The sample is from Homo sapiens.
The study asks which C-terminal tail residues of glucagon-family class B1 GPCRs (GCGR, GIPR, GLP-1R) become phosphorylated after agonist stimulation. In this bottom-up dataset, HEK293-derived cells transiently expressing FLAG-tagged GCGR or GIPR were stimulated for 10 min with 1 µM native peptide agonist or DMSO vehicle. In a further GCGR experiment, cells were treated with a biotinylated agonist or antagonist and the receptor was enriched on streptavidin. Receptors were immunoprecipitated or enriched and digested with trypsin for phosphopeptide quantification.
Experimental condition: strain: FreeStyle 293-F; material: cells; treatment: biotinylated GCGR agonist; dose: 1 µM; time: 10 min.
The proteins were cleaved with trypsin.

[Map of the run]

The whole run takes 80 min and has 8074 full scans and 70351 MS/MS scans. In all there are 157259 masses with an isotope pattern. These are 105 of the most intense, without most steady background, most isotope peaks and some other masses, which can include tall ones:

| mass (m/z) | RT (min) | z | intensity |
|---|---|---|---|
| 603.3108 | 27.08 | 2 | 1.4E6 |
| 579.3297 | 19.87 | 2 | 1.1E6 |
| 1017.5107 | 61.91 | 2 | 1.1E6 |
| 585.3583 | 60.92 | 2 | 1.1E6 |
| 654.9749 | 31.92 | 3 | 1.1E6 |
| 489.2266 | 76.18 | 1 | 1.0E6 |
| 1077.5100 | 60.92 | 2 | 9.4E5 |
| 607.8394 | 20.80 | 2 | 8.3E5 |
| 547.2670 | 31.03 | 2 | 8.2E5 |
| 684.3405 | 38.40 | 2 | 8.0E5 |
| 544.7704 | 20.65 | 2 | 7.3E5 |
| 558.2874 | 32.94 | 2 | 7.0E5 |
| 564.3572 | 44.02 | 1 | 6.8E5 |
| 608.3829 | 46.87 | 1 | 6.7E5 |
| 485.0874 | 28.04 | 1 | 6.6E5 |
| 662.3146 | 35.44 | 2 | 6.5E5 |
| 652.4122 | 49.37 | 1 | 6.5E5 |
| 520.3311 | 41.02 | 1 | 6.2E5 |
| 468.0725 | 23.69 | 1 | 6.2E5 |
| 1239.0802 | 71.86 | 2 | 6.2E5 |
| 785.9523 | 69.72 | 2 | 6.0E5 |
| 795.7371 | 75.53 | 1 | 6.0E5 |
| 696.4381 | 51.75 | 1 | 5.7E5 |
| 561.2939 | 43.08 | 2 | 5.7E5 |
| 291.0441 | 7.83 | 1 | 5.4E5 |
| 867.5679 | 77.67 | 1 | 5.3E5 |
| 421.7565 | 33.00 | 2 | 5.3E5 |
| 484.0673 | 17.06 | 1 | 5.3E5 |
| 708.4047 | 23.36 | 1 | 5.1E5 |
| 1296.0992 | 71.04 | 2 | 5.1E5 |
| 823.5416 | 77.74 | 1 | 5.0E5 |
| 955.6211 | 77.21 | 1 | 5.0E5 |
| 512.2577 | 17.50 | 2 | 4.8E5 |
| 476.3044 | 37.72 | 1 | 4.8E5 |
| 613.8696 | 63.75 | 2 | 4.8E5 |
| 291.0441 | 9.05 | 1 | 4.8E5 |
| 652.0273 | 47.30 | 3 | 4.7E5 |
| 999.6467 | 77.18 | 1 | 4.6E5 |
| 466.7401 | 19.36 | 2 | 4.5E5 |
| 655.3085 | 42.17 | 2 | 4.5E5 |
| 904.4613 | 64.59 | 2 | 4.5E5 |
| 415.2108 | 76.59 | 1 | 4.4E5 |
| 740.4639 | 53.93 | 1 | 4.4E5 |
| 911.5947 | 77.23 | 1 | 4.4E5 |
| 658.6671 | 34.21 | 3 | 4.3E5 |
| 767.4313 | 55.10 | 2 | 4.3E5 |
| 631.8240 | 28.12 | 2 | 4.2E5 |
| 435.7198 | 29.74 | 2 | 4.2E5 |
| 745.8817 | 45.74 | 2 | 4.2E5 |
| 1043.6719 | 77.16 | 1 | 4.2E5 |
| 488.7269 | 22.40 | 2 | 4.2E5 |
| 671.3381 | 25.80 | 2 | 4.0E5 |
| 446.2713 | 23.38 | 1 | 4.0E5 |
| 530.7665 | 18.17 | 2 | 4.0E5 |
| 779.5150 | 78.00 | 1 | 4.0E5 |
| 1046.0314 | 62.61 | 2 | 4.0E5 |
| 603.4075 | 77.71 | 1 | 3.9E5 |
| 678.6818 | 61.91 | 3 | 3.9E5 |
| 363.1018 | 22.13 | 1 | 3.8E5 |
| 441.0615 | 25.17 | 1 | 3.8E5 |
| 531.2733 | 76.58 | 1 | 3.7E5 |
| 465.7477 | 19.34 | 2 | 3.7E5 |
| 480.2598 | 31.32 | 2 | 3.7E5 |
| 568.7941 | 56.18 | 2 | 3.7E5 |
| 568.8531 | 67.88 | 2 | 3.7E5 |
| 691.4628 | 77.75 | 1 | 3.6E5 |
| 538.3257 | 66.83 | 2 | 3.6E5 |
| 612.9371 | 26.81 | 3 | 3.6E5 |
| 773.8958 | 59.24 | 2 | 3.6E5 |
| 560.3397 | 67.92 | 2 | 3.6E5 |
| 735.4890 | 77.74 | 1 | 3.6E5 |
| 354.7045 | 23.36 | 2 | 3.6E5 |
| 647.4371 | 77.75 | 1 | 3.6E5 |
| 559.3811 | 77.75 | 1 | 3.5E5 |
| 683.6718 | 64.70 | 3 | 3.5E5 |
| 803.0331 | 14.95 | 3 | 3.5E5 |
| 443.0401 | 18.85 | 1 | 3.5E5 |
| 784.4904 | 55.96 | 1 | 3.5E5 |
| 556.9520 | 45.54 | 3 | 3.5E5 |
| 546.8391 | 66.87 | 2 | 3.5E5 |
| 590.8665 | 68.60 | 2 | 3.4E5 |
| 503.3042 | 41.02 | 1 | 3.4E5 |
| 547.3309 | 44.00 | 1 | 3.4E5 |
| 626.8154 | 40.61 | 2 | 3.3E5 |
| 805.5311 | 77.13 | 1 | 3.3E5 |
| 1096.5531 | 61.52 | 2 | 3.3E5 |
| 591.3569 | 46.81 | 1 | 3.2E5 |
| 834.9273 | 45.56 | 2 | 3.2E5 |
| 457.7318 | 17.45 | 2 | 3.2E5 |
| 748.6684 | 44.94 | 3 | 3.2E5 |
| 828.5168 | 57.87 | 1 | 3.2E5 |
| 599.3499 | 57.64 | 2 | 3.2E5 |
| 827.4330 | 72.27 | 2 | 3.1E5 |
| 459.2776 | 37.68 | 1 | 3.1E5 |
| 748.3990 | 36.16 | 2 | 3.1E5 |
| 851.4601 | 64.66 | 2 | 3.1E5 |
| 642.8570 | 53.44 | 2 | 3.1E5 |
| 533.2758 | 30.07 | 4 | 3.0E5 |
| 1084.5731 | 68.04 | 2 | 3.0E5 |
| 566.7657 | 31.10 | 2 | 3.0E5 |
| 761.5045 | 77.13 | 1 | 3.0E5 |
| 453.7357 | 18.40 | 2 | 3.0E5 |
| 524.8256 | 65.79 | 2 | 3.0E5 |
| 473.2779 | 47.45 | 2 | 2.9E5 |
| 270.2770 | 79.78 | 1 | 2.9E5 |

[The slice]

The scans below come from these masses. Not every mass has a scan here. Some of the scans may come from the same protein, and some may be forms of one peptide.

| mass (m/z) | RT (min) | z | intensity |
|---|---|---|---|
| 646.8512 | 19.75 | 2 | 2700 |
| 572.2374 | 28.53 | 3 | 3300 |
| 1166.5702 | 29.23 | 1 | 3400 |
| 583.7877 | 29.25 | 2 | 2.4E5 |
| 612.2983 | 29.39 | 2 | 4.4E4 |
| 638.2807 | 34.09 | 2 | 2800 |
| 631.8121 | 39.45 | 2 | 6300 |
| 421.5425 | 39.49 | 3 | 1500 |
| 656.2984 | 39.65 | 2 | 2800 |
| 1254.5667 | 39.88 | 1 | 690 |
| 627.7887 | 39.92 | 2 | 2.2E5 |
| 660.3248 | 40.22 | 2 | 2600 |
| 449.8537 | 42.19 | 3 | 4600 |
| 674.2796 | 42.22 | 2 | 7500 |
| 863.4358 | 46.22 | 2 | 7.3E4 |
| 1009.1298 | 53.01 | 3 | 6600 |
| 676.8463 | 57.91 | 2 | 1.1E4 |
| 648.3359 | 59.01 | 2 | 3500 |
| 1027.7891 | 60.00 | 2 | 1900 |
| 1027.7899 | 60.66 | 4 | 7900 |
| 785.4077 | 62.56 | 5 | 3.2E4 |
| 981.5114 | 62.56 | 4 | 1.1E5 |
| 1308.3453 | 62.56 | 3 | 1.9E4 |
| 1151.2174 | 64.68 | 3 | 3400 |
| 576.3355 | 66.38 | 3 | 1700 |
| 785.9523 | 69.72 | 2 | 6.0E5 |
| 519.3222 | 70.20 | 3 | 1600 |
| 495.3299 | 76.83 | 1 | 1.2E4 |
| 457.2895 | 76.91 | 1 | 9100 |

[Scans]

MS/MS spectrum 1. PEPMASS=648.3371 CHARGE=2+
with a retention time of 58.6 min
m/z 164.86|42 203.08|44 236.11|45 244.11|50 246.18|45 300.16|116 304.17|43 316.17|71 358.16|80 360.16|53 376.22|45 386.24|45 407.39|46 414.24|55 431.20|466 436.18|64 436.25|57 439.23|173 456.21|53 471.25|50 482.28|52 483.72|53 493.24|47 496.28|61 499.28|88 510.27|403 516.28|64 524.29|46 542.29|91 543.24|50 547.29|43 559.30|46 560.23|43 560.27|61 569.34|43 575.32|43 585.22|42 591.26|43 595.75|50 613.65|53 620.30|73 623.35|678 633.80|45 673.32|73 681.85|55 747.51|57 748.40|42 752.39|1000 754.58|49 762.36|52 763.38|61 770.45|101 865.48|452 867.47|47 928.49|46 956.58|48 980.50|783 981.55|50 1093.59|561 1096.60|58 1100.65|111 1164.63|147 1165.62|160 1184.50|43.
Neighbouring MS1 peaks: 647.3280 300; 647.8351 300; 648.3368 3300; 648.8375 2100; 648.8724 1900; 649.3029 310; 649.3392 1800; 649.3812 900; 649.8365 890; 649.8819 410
Peak identities: 439.23 = y3 +TYR, 510.27 = y4 +A, 623.35 = y5 +I, 752.39 = y6 +E, 865.48 = y7 +I, 980.50 = y8 +D, 1093.59 = y9 +L, 547.29 = y9^2+, 1164.63 = y10 +A, 203.08 = b2 +MA, 316.17 = b3 +L, 431.20 = b4 +D, 673.32 = b6 +IE, 493.24 = y4-17, 300.16 = internal-ALD, 358.16 = internal-DIE, 1165.62 = y10 isotope
Suggested sequence: MALDIEIATYR
Estimated confidence: 99%
Could also be: n/a

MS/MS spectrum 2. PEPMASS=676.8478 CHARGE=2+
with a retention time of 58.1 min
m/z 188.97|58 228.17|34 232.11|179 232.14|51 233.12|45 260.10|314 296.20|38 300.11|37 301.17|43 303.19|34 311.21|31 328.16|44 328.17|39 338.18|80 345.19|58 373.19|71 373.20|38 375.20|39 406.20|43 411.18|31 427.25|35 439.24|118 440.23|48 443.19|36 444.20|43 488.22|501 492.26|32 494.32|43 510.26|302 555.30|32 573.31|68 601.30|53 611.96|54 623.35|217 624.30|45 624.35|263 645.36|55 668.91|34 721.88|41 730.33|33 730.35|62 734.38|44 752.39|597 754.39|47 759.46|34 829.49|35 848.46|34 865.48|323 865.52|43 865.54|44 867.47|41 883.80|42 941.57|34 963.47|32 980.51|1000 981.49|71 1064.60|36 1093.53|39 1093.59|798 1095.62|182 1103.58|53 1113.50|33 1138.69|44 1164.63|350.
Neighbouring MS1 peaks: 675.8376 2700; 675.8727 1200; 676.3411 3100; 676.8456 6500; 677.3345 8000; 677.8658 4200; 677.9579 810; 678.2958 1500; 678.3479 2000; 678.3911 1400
Relative to scan 1, the neutral mass is about 57.02 Da heavier. Recurring here: that scan's y3, y4, y5, y6, y7, y8, y9 and y10. Shifted by that mass: scan 1's b2 to 260.10, b3 to 373.19, b4 to 488.22, b6 to 730.35.
Peak identities: 338.18 = y2 +YR, 439.24 = y3 +T, 510.26 = y4 +A, 623.35 = y5 +I, 752.39 = y6 +E, 865.48 = y7 +I, 980.51 = y8 +D, 1093.59 = y9 +L, 1164.63 = y10 +A, 260.10 = b2 +(cam)-MA, 373.19 = b3 +L, 488.22 = b4 +D, 601.30 = b5 +I, 730.35 = b6 +E, 492.26 = y4-18, 734.38 = y6-18, 848.46 = y7-17, 963.47 = y8-17
Suggested sequence: (cam)-MALDIEIATYR
Estimated confidence: 90%
Could also be: n/a

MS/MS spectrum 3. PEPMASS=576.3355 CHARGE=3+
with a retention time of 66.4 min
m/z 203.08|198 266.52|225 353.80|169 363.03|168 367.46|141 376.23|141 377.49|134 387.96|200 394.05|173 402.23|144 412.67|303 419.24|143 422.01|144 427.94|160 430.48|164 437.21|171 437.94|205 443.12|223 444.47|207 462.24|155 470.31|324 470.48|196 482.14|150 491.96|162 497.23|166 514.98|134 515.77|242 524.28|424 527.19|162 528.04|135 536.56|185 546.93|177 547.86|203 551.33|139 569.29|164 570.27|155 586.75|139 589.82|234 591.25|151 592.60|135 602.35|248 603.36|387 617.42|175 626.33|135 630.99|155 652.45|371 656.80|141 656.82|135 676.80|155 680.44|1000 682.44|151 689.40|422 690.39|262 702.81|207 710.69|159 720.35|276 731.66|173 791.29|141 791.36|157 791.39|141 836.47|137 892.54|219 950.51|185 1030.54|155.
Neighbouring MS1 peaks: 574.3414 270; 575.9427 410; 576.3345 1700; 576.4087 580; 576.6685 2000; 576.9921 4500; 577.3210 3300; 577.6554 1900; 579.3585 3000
Peak identities: 602.35 = y5, 689.40 = y6 +S, 836.47 = y7 +F, 950.51 = y8 +N, 524.28 = y9^2+ +P, 470.31 = b4, 680.44 = b6 +PL, 1030.54 = y9-17, 515.77 = y9-17^2+, 652.45 = a6
Suggested sequence: RISLPLPNFSSLNLR
Estimated confidence: 90%
Could also be: n/a

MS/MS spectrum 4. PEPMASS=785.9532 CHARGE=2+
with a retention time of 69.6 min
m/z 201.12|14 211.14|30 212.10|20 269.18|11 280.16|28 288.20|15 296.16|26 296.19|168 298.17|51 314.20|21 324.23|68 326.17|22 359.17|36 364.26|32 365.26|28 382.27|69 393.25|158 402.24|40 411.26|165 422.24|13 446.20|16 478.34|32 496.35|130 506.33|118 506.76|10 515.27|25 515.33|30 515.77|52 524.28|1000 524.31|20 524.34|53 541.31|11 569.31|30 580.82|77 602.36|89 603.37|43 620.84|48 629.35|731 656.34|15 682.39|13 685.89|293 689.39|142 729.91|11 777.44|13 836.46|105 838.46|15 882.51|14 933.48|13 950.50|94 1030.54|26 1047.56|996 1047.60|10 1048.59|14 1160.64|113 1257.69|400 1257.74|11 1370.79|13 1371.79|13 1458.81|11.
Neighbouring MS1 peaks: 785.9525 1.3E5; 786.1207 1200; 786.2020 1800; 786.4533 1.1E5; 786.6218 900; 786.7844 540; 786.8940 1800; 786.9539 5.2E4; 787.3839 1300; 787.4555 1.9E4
Relative to scan 3, this peptide measures about 156.09 Da lighter. The peaks in common include that scan's y5, y6, y7, y8 and y9^2+. Moved by the same mass: scan 3's b6 to 524.34 (b5 here).
Peak identities: 288.20 = y2 +LR, 402.24 = y3 +N, 515.33 = y4 +L, 602.36 = y5 +S, 689.39 = y6 +S, 836.46 = y7 +F, 950.50 = y8 +N, 1047.56 = y9 +P, 524.28 = y9^2+, 1160.64 = y10 +L, 580.82 = y10^2+, 1257.69 = y11 +P, 629.35 = y11^2+, 1370.79 = y12 +L, 685.89 = y12^2+, 201.12 = b2 +IS, 314.20 = b3 +L, 411.26 = b4 +P, 524.34 = b5 +L, 882.51 = b8 +PNF, 933.48 = y8-17, 1030.54 = y9-17, 515.27 = y9-18^2+, 515.77 = y9-17^2+, 620.84 = y11-17^2+, 296.19 = b3-18, 393.25 = b4-18, 506.33 = b5-18, 496.35 = a5, 777.44 = precursor-17^2+, 211.14 = internal-LP, 212.10 = internal-PN, 280.16 = internal-SLP-18, 298.17 = internal-SLP, 324.23 = internal-LPL, 359.17 = internal-PNF, 422.24 = internal-PLPN, 446.20 = internal-PNFS, 569.31 = internal-PLPNF, 656.34 = internal-PLPNFS, 1371.79 = y12 isotope
Suggested sequence: ISLPLPNFSSLNLR
Estimated confidence: 99%
Could also be: n/a

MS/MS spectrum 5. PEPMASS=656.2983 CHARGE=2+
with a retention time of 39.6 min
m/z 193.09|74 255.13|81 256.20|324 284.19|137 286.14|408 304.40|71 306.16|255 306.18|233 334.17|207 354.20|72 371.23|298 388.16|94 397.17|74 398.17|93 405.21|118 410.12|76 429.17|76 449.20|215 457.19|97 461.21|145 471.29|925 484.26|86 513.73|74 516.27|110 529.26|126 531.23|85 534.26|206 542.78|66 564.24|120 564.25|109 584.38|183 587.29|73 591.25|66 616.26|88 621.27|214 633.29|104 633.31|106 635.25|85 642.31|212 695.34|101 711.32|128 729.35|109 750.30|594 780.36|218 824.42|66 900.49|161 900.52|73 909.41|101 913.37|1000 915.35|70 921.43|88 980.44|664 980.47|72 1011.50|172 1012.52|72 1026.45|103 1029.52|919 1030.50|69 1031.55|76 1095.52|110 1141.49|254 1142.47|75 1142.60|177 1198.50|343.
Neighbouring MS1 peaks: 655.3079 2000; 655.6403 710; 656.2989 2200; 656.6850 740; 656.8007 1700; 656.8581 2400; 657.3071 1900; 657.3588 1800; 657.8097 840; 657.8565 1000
Peak identities: 306.16 = y2 +MR, 621.27 = y4 +E(cam)E, 750.30 = y5 +E, 913.37 = y6 +Y, 457.19 = y6^2+, 1026.45 = y7 +L, 513.73 = y7^2+, 1141.49 = y8 +D, 1198.50 = y9 +G, 286.14 = b3 +LGD, 591.25 = y9-17^2+, 449.20 = internal-GDLY
Suggested sequence: LGDLYEE(cam)EMR
Estimated confidence: 35%
Could also be: LGDLYEEE(cam)MR (30%); LGDLYE(cam)EEMR (5%); other (30%)

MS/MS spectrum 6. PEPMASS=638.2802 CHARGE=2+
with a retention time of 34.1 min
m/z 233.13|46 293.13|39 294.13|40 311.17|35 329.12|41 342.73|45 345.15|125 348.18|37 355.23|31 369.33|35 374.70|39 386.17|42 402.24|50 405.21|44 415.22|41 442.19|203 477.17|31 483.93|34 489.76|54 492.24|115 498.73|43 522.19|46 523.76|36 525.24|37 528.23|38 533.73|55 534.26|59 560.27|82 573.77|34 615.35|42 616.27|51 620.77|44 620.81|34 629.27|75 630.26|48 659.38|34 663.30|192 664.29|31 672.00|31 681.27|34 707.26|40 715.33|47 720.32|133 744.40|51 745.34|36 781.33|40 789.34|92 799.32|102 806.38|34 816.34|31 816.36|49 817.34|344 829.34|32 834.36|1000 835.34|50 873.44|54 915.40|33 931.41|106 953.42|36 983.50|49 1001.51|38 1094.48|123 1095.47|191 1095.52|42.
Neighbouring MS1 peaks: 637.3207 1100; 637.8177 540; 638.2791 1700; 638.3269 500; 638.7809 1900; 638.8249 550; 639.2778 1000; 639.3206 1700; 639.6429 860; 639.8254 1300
Peak identities: 345.15 = y2 +YY, 442.19 = y3 +P, 405.21 = b3 +KFE, 534.26 = b4 +E, 663.30 = b5 +E, 720.32 = b6 +G, 834.36 = b7 +N, 931.41 = b8 +P, 1094.48 = b9 +Y, 816.36 = b7-18, 817.34 = b7-17, 629.27 = precursor-18^2+
Suggested sequence: KFEEEGNPYY
Estimated confidence: 99%
Could also be: n/a

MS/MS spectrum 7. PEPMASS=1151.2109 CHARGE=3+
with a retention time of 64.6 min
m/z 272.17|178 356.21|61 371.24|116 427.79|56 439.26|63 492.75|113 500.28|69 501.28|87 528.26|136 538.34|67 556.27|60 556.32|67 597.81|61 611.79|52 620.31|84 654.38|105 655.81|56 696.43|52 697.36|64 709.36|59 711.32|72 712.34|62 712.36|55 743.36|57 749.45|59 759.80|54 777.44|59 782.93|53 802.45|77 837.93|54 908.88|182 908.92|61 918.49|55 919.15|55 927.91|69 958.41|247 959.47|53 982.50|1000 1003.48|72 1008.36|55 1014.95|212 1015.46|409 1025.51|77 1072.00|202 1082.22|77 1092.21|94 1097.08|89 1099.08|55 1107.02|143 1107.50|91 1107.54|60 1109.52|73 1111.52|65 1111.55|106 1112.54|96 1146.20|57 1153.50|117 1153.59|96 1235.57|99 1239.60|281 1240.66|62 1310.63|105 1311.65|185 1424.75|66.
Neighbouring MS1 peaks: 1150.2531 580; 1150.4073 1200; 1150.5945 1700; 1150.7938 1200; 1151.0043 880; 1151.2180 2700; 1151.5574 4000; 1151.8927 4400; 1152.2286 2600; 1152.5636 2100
Peak identities: 272.17 = y2 +PR, 371.24 = y3 +V, 500.28 = y4 +E, 743.36 = y6 +DQ, 982.50 = y9 +PAA, 1111.55 = y10 +E, 556.27 = y10^2+, 1239.60 = y11 +Q, 620.31 = y11^2+, 1310.63 = y12 +A, 655.81 = y12^2+, 712.36 = y13^2+ +L, 528.26 = b5, 1015.46 = b10, 611.79 = y11-17^2+
Suggested sequence: EGIVEC(cam)NGGVAEEDEVEVILAQEPAADQEVPR
Estimated confidence: 90%
Could also be: n/a

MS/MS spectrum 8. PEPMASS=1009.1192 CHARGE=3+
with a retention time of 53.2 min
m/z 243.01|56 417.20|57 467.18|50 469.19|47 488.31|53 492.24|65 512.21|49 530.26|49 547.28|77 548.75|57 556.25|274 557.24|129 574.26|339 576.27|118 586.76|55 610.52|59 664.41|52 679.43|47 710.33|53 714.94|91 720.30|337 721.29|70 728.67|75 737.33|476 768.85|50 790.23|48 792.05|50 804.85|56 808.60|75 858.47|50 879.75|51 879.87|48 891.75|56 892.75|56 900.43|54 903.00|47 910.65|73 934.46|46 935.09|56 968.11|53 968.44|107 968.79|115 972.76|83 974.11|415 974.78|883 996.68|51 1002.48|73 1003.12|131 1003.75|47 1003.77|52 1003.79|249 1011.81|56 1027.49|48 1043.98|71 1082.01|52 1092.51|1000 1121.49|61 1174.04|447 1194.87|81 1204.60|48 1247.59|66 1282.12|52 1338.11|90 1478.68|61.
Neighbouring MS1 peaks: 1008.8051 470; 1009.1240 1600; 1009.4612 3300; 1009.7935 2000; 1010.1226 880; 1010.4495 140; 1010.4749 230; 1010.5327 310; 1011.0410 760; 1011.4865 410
Peak identities: 934.46 = y7, 574.26 = b5, 737.33 = b6 +Y, 1121.49 = b10, 556.25 = b5-18, 557.24 = b5-17, 720.30 = b6-17, 1003.12 = precursor-18^3+, 492.24 = internal-NTLY
Suggested sequence: NMNTLYPDATPEELQAM(cam)DNVC(cam)IIC(cam)R
Estimated confidence: 25%
Could also be: NMNTLYPDATPEELQAMD(cam)NVC(cam)IIC(cam)R (5%); other (70%)

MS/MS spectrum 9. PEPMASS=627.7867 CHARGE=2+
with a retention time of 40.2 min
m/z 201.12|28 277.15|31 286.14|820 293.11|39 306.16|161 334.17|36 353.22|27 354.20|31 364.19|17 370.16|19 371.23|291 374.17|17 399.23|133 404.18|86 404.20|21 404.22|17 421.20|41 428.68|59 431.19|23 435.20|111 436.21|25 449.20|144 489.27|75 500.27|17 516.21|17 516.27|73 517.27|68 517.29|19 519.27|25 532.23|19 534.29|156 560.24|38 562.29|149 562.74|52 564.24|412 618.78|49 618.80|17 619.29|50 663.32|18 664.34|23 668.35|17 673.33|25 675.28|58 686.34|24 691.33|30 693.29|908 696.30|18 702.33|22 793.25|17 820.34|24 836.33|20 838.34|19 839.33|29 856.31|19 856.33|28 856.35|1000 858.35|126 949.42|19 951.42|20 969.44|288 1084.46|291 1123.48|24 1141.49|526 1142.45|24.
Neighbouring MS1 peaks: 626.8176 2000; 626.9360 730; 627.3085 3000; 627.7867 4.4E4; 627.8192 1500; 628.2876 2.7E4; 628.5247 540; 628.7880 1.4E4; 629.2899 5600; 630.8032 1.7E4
Peak identities: 306.16 = y2 +MR, 435.20 = y3 +E, 564.24 = y4 +E, 693.29 = y5 +E, 856.35 = y6 +Y, 428.68 = y6^2+, 969.44 = y7 +L, 1084.46 = y8 +D, 1141.49 = y9 +G, 286.14 = b3 +LGD, 399.23 = b4 +L, 562.29 = b5 +Y, 691.33 = b6 +E, 949.42 = b8 +EE, 675.28 = y5-18, 838.34 = y6-18, 839.33 = y6-17, 951.42 = y7-18, 1123.48 = y9-18, 371.23 = a4, 534.29 = a5, 618.78 = precursor-18^2+, 293.11 = internal-YE, 449.20 = internal-GDLY
Suggested sequence: LGDLYEEEMR
Estimated confidence: 99%
Could also be: n/a

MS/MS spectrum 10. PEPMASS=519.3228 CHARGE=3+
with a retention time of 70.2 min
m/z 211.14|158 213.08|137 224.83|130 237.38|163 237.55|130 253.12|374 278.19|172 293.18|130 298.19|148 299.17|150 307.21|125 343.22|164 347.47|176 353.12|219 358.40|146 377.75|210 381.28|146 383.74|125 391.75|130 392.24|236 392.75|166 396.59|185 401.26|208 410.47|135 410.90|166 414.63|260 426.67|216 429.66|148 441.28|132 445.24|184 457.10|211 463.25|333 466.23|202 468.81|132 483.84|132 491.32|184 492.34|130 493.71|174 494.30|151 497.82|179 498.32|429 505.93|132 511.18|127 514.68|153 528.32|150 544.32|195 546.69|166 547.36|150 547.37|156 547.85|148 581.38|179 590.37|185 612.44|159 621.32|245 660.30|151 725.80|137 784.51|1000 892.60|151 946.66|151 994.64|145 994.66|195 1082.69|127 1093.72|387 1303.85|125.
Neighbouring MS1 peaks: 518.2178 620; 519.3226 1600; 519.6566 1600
Peak identities: 253.12 = y2 +SF, 463.25 = y4 +PL, 343.22 = b6^2+, 784.51 = b7 +V, 392.75 = b7^2+, 441.28 = b8^2+ +P, 994.64 = b9 +I, 497.82 = b9^2+, 1093.72 = b10 +V, 547.36 = b10^2+, 1303.85 = b12 +PL, 445.24 = y4-18, 544.32 = y5-18
Suggested sequence: KKPAFLVPIVPLSF
Estimated confidence: 65%
Could also be: other (35%)

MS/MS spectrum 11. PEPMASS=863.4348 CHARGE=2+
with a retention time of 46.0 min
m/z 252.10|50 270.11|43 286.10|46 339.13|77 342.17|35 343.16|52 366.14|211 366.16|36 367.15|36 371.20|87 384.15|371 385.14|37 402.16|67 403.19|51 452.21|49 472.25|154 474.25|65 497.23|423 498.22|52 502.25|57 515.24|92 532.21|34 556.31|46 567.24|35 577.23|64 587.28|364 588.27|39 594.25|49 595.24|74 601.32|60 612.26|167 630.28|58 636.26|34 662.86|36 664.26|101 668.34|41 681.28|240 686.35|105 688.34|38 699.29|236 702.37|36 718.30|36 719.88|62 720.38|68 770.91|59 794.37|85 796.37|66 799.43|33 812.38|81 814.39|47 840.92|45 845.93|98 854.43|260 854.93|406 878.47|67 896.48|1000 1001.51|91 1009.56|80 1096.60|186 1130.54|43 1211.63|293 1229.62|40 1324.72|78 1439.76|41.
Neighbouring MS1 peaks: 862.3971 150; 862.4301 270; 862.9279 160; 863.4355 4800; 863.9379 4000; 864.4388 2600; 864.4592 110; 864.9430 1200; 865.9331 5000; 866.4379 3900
Peak identities: 371.20 = y3 +HSK, 472.25 = y4 +T, 587.28 = y5 +D, 686.35 = y6 +V, 799.43 = y7 +L, 896.48 = y8 +P, 1009.56 = y9 +L, 1096.60 = y10 +S, 1211.63 = y11 +D, 1324.72 = y12 +L, 662.86 = y12^2+, 719.88 = y13^2+ +N, 402.16 = b3 +(cam)-ETN, 515.24 = b4 +L, 630.28 = b5 +D, 668.34 = y6-18, 878.47 = y8-18, 270.11 = b2-18, 384.15 = b3-18, 385.14 = b3-17, 497.23 = b4-18, 498.22 = b4-17, 612.26 = b5-18, 699.29 = b6-18, 812.38 = b7-18, 854.43 = precursor-18^2+, 854.93 = precursor-17^2+, 343.16 = internal-NLD, 720.38 = y13^2+ isotope
Suggested sequence: (cam)-ETNLDSLPLVDTHSK
Estimated confidence: 45%
Could also be: E(cam)TNLDSLPLVDTHSK (15%); other (40%)

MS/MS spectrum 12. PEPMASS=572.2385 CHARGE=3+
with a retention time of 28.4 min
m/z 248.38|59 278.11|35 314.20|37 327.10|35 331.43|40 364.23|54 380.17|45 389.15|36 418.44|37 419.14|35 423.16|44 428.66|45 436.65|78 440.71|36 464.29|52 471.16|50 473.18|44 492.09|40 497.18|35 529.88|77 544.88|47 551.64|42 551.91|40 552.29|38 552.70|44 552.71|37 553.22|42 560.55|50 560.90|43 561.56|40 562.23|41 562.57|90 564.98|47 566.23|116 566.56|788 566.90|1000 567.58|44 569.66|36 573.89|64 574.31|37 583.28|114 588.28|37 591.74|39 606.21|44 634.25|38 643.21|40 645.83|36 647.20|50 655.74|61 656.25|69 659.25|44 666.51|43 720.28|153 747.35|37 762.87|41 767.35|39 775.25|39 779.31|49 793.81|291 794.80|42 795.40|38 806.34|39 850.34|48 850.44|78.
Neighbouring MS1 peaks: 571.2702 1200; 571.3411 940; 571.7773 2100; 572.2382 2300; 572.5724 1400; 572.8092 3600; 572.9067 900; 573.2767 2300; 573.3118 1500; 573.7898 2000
Peak identities: none
Suggested sequence: no confident match

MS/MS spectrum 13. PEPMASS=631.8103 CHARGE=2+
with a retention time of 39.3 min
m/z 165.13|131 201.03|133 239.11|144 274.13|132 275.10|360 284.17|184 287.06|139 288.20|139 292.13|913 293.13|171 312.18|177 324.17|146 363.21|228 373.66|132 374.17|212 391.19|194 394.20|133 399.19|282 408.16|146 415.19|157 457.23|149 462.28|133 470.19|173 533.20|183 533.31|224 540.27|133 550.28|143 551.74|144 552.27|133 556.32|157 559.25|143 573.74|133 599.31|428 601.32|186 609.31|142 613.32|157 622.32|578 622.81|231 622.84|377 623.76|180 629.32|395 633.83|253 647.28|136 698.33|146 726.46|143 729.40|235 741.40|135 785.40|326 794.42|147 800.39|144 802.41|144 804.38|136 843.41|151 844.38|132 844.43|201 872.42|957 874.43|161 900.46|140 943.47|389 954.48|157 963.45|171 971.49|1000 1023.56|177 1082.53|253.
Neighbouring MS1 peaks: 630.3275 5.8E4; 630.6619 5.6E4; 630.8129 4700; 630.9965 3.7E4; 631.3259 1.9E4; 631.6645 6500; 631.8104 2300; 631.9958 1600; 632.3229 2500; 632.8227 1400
Peak identities: 284.17 = y2 +HK, 399.19 = y3 +D, 599.31 = y5 +SL, 785.40 = y6 +W, 872.42 = y7 +S, 971.49 = y8 +V, 550.28 = y9^2+ +Q, 292.13 = b2 +YQ, 391.19 = b3 +V, 954.48 = y8-17, 1082.53 = y9-17, 275.10 = b2-17, 374.17 = b3-17, 647.28 = b5-17, 363.21 = a3, 622.81 = precursor-18^2+
Suggested sequence: YQVSWSLDHK
Estimated confidence: 99%
Could also be: n/a

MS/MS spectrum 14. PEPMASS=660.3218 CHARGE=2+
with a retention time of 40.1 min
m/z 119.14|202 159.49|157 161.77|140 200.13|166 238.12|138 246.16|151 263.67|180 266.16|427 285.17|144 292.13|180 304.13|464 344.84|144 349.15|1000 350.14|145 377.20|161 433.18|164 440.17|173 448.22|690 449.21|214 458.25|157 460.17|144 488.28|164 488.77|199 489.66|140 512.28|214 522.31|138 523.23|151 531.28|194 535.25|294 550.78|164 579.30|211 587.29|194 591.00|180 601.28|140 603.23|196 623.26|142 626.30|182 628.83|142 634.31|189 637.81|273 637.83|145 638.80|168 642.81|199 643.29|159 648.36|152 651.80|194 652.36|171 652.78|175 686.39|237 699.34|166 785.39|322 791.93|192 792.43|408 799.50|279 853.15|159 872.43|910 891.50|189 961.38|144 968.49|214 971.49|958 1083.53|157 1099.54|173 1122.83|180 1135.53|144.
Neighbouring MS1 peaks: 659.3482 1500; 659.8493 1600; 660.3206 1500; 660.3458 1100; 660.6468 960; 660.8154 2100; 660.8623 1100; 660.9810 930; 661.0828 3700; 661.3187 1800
Compared with scan 13, the neutral mass is about 57.02 Da heavier. Recurring here: that scan's y6, y7 and y8. Moved by the same mass: scan 13's b2 to 349.15, b3 to 448.22.
Peak identities: 512.28 = y4, 785.39 = y6 +WS, 872.43 = y7 +S, 971.49 = y8 +V, 1099.54 = y9 +Q, 349.15 = b2 +(cam)-YQ, 448.22 = b3 +V, 535.25 = b4 +S, 651.80 = precursor-17^2+
Suggested sequence: (cam)-YQVSWSLDHK
Estimated confidence: 90%
Could also be: n/a

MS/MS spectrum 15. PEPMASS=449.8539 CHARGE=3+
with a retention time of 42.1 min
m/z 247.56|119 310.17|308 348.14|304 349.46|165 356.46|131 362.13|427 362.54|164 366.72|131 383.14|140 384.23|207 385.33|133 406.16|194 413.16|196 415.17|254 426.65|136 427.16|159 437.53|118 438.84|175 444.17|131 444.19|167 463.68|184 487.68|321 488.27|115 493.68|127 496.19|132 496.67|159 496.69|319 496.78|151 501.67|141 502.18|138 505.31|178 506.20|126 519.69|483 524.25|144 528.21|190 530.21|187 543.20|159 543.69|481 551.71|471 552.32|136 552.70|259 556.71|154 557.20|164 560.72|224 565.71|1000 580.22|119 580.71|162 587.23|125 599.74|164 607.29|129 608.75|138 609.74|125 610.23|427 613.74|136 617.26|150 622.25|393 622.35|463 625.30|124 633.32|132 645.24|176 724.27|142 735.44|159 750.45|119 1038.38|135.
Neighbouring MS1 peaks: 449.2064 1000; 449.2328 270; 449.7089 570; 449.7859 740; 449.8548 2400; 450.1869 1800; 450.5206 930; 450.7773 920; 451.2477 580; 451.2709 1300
Peak identities: 310.17 = y2 +YK, 625.30 = y4 +EW, 496.69 = y7^2+ +EAE(ca), 560.72 = y8^2+ +Q, 617.26 = y9^2+ +L, 1038.38 = b8, 607.29 = y4-18, 487.68 = y7-18^2+, 551.71 = y8-18^2+, 608.75 = y9-17^2+, 444.19 = precursor-17^3+
Suggested sequence: NLQEAEEWYK and a calcium ion in place of two protons (+37.947 Da), position not fixed by the fragments
Estimated confidence: 90%
Could also be: n/a

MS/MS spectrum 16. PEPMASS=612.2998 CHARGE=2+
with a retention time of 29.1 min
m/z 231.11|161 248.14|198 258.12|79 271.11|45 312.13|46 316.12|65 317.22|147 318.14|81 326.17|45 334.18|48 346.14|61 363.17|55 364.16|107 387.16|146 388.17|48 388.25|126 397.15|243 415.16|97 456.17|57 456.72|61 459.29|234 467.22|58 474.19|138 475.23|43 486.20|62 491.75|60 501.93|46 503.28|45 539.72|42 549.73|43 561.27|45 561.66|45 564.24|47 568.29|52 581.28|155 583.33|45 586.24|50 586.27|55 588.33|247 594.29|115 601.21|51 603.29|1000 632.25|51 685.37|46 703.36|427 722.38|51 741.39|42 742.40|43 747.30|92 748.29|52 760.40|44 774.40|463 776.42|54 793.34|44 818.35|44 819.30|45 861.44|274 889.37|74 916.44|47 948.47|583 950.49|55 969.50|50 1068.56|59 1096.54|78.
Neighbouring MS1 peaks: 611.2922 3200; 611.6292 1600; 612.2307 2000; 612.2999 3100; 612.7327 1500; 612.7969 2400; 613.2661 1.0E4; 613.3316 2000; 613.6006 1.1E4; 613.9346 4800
Peak identities: none
Suggested sequence: unassigned

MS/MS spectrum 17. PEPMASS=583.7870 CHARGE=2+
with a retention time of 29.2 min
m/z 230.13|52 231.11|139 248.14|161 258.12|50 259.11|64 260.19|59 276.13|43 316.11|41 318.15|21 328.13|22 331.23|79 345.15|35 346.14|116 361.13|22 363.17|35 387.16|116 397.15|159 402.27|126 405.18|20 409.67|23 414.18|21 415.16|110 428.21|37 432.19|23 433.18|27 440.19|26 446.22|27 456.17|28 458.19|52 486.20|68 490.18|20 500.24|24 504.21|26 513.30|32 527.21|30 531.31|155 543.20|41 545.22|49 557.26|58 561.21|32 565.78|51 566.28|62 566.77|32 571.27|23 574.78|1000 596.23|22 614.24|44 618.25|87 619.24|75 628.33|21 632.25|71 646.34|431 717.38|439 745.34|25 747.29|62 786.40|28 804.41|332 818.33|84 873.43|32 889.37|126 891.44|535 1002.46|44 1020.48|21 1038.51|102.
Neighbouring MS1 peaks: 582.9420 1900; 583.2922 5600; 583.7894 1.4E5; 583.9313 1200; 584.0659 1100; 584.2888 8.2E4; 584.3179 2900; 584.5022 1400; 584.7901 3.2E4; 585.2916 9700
Peak identities: 260.19 = y2 +LK, 331.23 = y3 +A, 402.27 = y4 +A, 531.31 = y5 +E, 646.34 = y6 +D, 717.38 = y7 +A, 804.41 = y8 +S, 891.44 = y9 +S, 446.22 = y9^2+, 1038.51 = y10 +F, 276.13 = b2 +QF, 363.17 = b3 +S, 513.30 = y5-18, 628.33 = y6-18, 786.40 = y8-18, 873.43 = y9-18, 258.12 = b2-18, 259.11 = b2-17, 345.15 = b3-18, 346.14 = b3-17, 432.19 = b4-18, 433.18 = b4-17, 504.21 = b5-17, 618.25 = b6-18, 619.24 = b6-17, 747.29 = b7-18, 818.33 = b8-18, 889.37 = b9-18, 1002.46 = b10-18, 248.14 = a2, 574.78 = precursor-18^2+, 316.11 = internal-ADE, 361.13 = internal-SSAD
Suggested sequence: QFSSADEAALK
Estimated confidence: 99%
Could also be: n/a

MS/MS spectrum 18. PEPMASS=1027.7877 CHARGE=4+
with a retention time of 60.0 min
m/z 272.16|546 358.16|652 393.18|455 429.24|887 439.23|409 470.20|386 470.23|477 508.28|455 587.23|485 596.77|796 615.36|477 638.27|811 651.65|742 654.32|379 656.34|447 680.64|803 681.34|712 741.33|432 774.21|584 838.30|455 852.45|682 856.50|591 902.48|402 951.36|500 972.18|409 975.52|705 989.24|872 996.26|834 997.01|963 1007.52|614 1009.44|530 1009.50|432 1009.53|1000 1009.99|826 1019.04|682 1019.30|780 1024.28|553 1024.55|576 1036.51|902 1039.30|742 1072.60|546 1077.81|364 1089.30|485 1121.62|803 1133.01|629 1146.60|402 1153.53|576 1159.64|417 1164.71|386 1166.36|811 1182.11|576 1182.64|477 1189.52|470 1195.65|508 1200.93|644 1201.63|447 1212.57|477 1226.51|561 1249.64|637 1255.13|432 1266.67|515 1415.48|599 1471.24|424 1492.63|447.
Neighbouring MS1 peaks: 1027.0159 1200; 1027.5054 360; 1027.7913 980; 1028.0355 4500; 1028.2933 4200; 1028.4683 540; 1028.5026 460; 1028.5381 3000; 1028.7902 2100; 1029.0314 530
Peak identities: none
Suggested sequence: no reliable match

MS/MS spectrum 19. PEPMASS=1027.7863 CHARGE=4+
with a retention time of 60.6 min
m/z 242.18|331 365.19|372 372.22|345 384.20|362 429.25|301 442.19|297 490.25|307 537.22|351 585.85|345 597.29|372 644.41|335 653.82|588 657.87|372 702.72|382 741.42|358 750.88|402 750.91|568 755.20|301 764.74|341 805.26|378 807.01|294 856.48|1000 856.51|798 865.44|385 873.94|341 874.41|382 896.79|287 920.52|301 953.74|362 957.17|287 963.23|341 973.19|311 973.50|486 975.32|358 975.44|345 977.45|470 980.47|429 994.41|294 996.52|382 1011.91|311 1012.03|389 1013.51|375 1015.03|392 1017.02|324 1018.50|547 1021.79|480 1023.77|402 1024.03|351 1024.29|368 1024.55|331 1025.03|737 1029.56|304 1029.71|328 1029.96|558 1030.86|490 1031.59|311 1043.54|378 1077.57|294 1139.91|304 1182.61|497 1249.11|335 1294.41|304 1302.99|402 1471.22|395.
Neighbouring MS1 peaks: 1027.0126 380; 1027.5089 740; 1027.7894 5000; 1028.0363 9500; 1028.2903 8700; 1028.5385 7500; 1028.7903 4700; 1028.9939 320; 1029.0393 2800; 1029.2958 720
Peak identities: 644.41 = y6, 856.48 = y8 +PD, 585.85 = y11^2+ +VSK, 920.52 = y17^2+, 597.29 = b9^2+, 653.82 = b10^2+ +L, 741.42 = y7-18, 865.44 = b14-17^2+
Suggested sequence: (cam)-KLHEEEIQELQAQIQEQHVQIDVDVSKPDLTAALR
Estimated confidence: 20%
Could also be: KLH(cam)EEEIQELQAQIQEQHVQIDVDVSKPDLTAALR (10%); other (70%)

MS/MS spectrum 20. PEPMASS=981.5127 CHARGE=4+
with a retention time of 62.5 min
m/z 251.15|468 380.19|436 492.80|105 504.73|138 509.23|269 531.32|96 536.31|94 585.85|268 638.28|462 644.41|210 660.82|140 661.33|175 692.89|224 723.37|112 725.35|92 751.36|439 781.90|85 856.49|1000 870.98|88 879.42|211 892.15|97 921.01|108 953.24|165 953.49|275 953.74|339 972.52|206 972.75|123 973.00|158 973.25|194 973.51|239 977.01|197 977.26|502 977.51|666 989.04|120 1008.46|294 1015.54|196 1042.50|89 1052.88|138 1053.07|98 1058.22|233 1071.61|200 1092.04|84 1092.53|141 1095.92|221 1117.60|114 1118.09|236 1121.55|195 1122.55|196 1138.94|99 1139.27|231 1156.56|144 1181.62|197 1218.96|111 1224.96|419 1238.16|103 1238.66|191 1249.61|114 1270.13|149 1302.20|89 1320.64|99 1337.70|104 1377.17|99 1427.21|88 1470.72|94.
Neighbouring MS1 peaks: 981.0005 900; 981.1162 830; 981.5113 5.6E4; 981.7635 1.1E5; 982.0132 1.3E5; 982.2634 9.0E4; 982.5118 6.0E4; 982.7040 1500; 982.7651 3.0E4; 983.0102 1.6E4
Peak identities: 531.32 = y5, 644.41 = y6 +L, 856.49 = y8 +PD, 492.80 = y9^2+ +K, 1071.61 = y10 +S, 536.31 = y10^2+, 585.85 = y11^2+ +V, 692.89 = y13^2+ +VD, 870.98 = y16^2+ +QID, 989.04 = y18^2+ +HV, 1053.07 = y19^2+ +Q, 1117.60 = y20^2+ +E, 1181.62 = y21^2+ +Q, 1238.16 = y22^2+ +I, 1302.20 = y23^2+ +Q, 1337.70 = y24^2+ +A, 892.15 = y24^3+, 972.52 = y26^3+ +LQ, 1015.54 = y27^3+ +E, 1058.22 = y28^3+ +Q, 1095.92 = y29^3+ +I, 1138.94 = y30^3+ +E, 1224.96 = y32^3+ +EE, 953.24 = y33^4+ +H, 251.15 = b2 +LH, 380.19 = b3 +E, 509.23 = b4 +E, 638.28 = b5 +E, 751.36 = b6 +I, 879.42 = b7 +Q, 1008.46 = b8 +E, 504.73 = b8^2+, 1121.55 = b9 +L, 1249.61 = b10 +Q, 1320.64 = b11 +A, 660.82 = b11^2+, 1042.50 = b17^2+, 1092.04 = b18^2+ +V, 1270.13 = b21^2+ +QID, 1377.17 = b23^2+ +VD, 723.37 = a6, 977.01 = precursor-18^4+, 977.26 = precursor-17^4+, 661.33 = b11^2+ isotope, 953.49 = y33^4+ isotope, 953.74 = y33^4+ 2nd isotope, 977.51 = precursor-17^4+ isotope, 1092.53 = b18^2+ isotope, 1118.09 = y20^2+ isotope, 1122.55 = b9 isotope, 1139.27 = y30^3+ isotope, 1238.66 = y22^2+ isotope
Suggested sequence: LHEEEIQELQAQIQEQHVQIDVDVSKPDLTAALR
Estimated confidence: 99%
Could also be: n/a

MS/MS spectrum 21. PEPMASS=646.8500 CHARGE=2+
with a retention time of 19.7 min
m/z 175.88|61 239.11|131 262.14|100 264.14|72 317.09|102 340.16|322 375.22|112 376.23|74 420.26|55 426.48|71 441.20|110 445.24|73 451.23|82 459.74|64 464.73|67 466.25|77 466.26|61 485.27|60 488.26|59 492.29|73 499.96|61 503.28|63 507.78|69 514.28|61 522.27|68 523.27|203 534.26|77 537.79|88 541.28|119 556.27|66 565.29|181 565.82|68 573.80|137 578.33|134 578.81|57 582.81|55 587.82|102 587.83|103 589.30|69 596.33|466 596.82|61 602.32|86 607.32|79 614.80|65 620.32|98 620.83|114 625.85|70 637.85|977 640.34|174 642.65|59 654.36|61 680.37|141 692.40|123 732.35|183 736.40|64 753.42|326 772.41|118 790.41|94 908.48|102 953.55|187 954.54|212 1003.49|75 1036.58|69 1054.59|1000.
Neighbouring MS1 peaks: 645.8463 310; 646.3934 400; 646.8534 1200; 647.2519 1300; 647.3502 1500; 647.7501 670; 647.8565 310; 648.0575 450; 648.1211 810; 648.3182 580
Peak identities: 262.14 = y2 +DK, 375.22 = y3 +L, 503.28 = y4 +Q, 640.34 = y5 +H, 753.42 = y6 +I, 953.55 = y8 +TV, 1054.59 = y9 +T, 596.33 = y10^2+ +H, 239.11 = b2 +TH, 340.16 = b3 +T, 441.20 = b4 +T, 790.41 = b7 +VIH, 459.74 = b8^2+ +Q, 573.80 = b10^2+ +LD, 485.27 = y4-18, 736.40 = y6-17, 1036.58 = y9-18, 587.82 = y10-17^2+, 522.27 = b5-18, 772.41 = b7-18, 451.23 = b8-17^2+, 507.78 = b9-17^2+, 565.29 = b10-17^2+, 637.85 = precursor-18^2+, 492.29 = internal-IHQL, 954.54 = y8 isotope
Suggested sequence: THTTVIHQLDK
Estimated confidence: 99%
Could also be: n/a

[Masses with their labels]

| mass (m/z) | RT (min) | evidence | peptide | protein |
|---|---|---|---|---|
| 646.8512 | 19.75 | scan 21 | THTTVIHQLDK | LETMD1 |
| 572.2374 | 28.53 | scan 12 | unknown | - |
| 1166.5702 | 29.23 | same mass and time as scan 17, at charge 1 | QFSSADEAALK | MCCC2 |
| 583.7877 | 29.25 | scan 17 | QFSSADEAALK | MCCC2 |
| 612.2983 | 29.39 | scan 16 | unknown | - |
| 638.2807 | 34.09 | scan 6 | KFEEEGNPYY | MCCC2 |
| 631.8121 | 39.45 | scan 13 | YQVSWSLDHK | SSR4 |
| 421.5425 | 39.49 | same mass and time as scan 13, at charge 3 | YQVSWSLDHK | SSR4 |
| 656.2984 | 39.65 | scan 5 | LGDLYEE(cam)EMR (only a guess) | VIM, if the peptide is right |
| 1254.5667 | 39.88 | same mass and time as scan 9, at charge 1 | LGDLYEEEMR | VIM |
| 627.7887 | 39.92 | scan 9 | LGDLYEEEMR | VIM |
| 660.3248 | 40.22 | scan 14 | (cam)-YQVSWSLDHK | SSR4 |
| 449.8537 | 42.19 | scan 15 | NLQEAEEWYK with a calcium ion in place of two protons (+37.947 Da); the site is not settled | VIM (or a close relative) |
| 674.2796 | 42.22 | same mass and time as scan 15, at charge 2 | NLQEAEEWYK, carrying a calcium ion in place of two protons (+37.947 Da) at an undetermined site | VIM (or a close relative) |
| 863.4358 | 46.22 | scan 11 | (cam)-ETNLDSLPLVDTHSK (only a guess) | VIM, if the peptide is right |
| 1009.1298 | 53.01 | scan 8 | NMNTLYPDATPEELQAM(cam)DNVC(cam)IIC(cam)R (only a guess) | SYVN1, if the peptide is right |
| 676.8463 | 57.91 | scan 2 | (cam)-MALDIEIATYR | VIM (or a close relative) |
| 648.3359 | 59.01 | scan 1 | MALDIEIATYR | VIM (or a close relative) |
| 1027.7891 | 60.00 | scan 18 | unknown | - |
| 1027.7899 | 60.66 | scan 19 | (cam)-KLHEEEIQELQAQIQEQHVQIDVDVSKPDLTAALR (only a guess) | VIM, if the peptide is right |
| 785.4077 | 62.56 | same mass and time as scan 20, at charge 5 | LHEEEIQELQAQIQEQHVQIDVDVSKPDLTAALR | VIM |
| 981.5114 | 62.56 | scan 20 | LHEEEIQELQAQIQEQHVQIDVDVSKPDLTAALR | VIM |
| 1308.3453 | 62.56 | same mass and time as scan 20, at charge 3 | LHEEEIQELQAQIQEQHVQIDVDVSKPDLTAALR | VIM |
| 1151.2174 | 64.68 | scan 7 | EGIVEC(cam)NGGVAEEDEVEVILAQEPAADQEVPR | EIF4ENIF1 |
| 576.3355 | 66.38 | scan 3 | RISLPLPNFSSLNLR | VIM |
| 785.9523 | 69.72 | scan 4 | ISLPLPNFSSLNLR | VIM |
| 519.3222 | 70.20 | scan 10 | KKPAFLVPIVPLSF (uncertain) | PLGRKT, if the peptide is right |
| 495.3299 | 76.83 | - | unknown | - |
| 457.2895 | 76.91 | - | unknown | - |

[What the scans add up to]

- Scans 1, 2, 3, 4, 9, 15 and 20: 6 peptides of Vimentin (VIM, P08670). These scans cover residues 146-155, 237-270, 283-292, 391-401 and 410-424 of its 466 residues. 2 of the peptides could also come from a close relative. Scans 5, 11 and 19 may belong here too.
- Scans 6 and 17: 2 peptides of Methylcrotonoyl-CoA carboxylase beta chain, mitochondrial (MCCC2, Q9HCC0). These scans cover residues 496-506 and 512-521 of its 563 residues.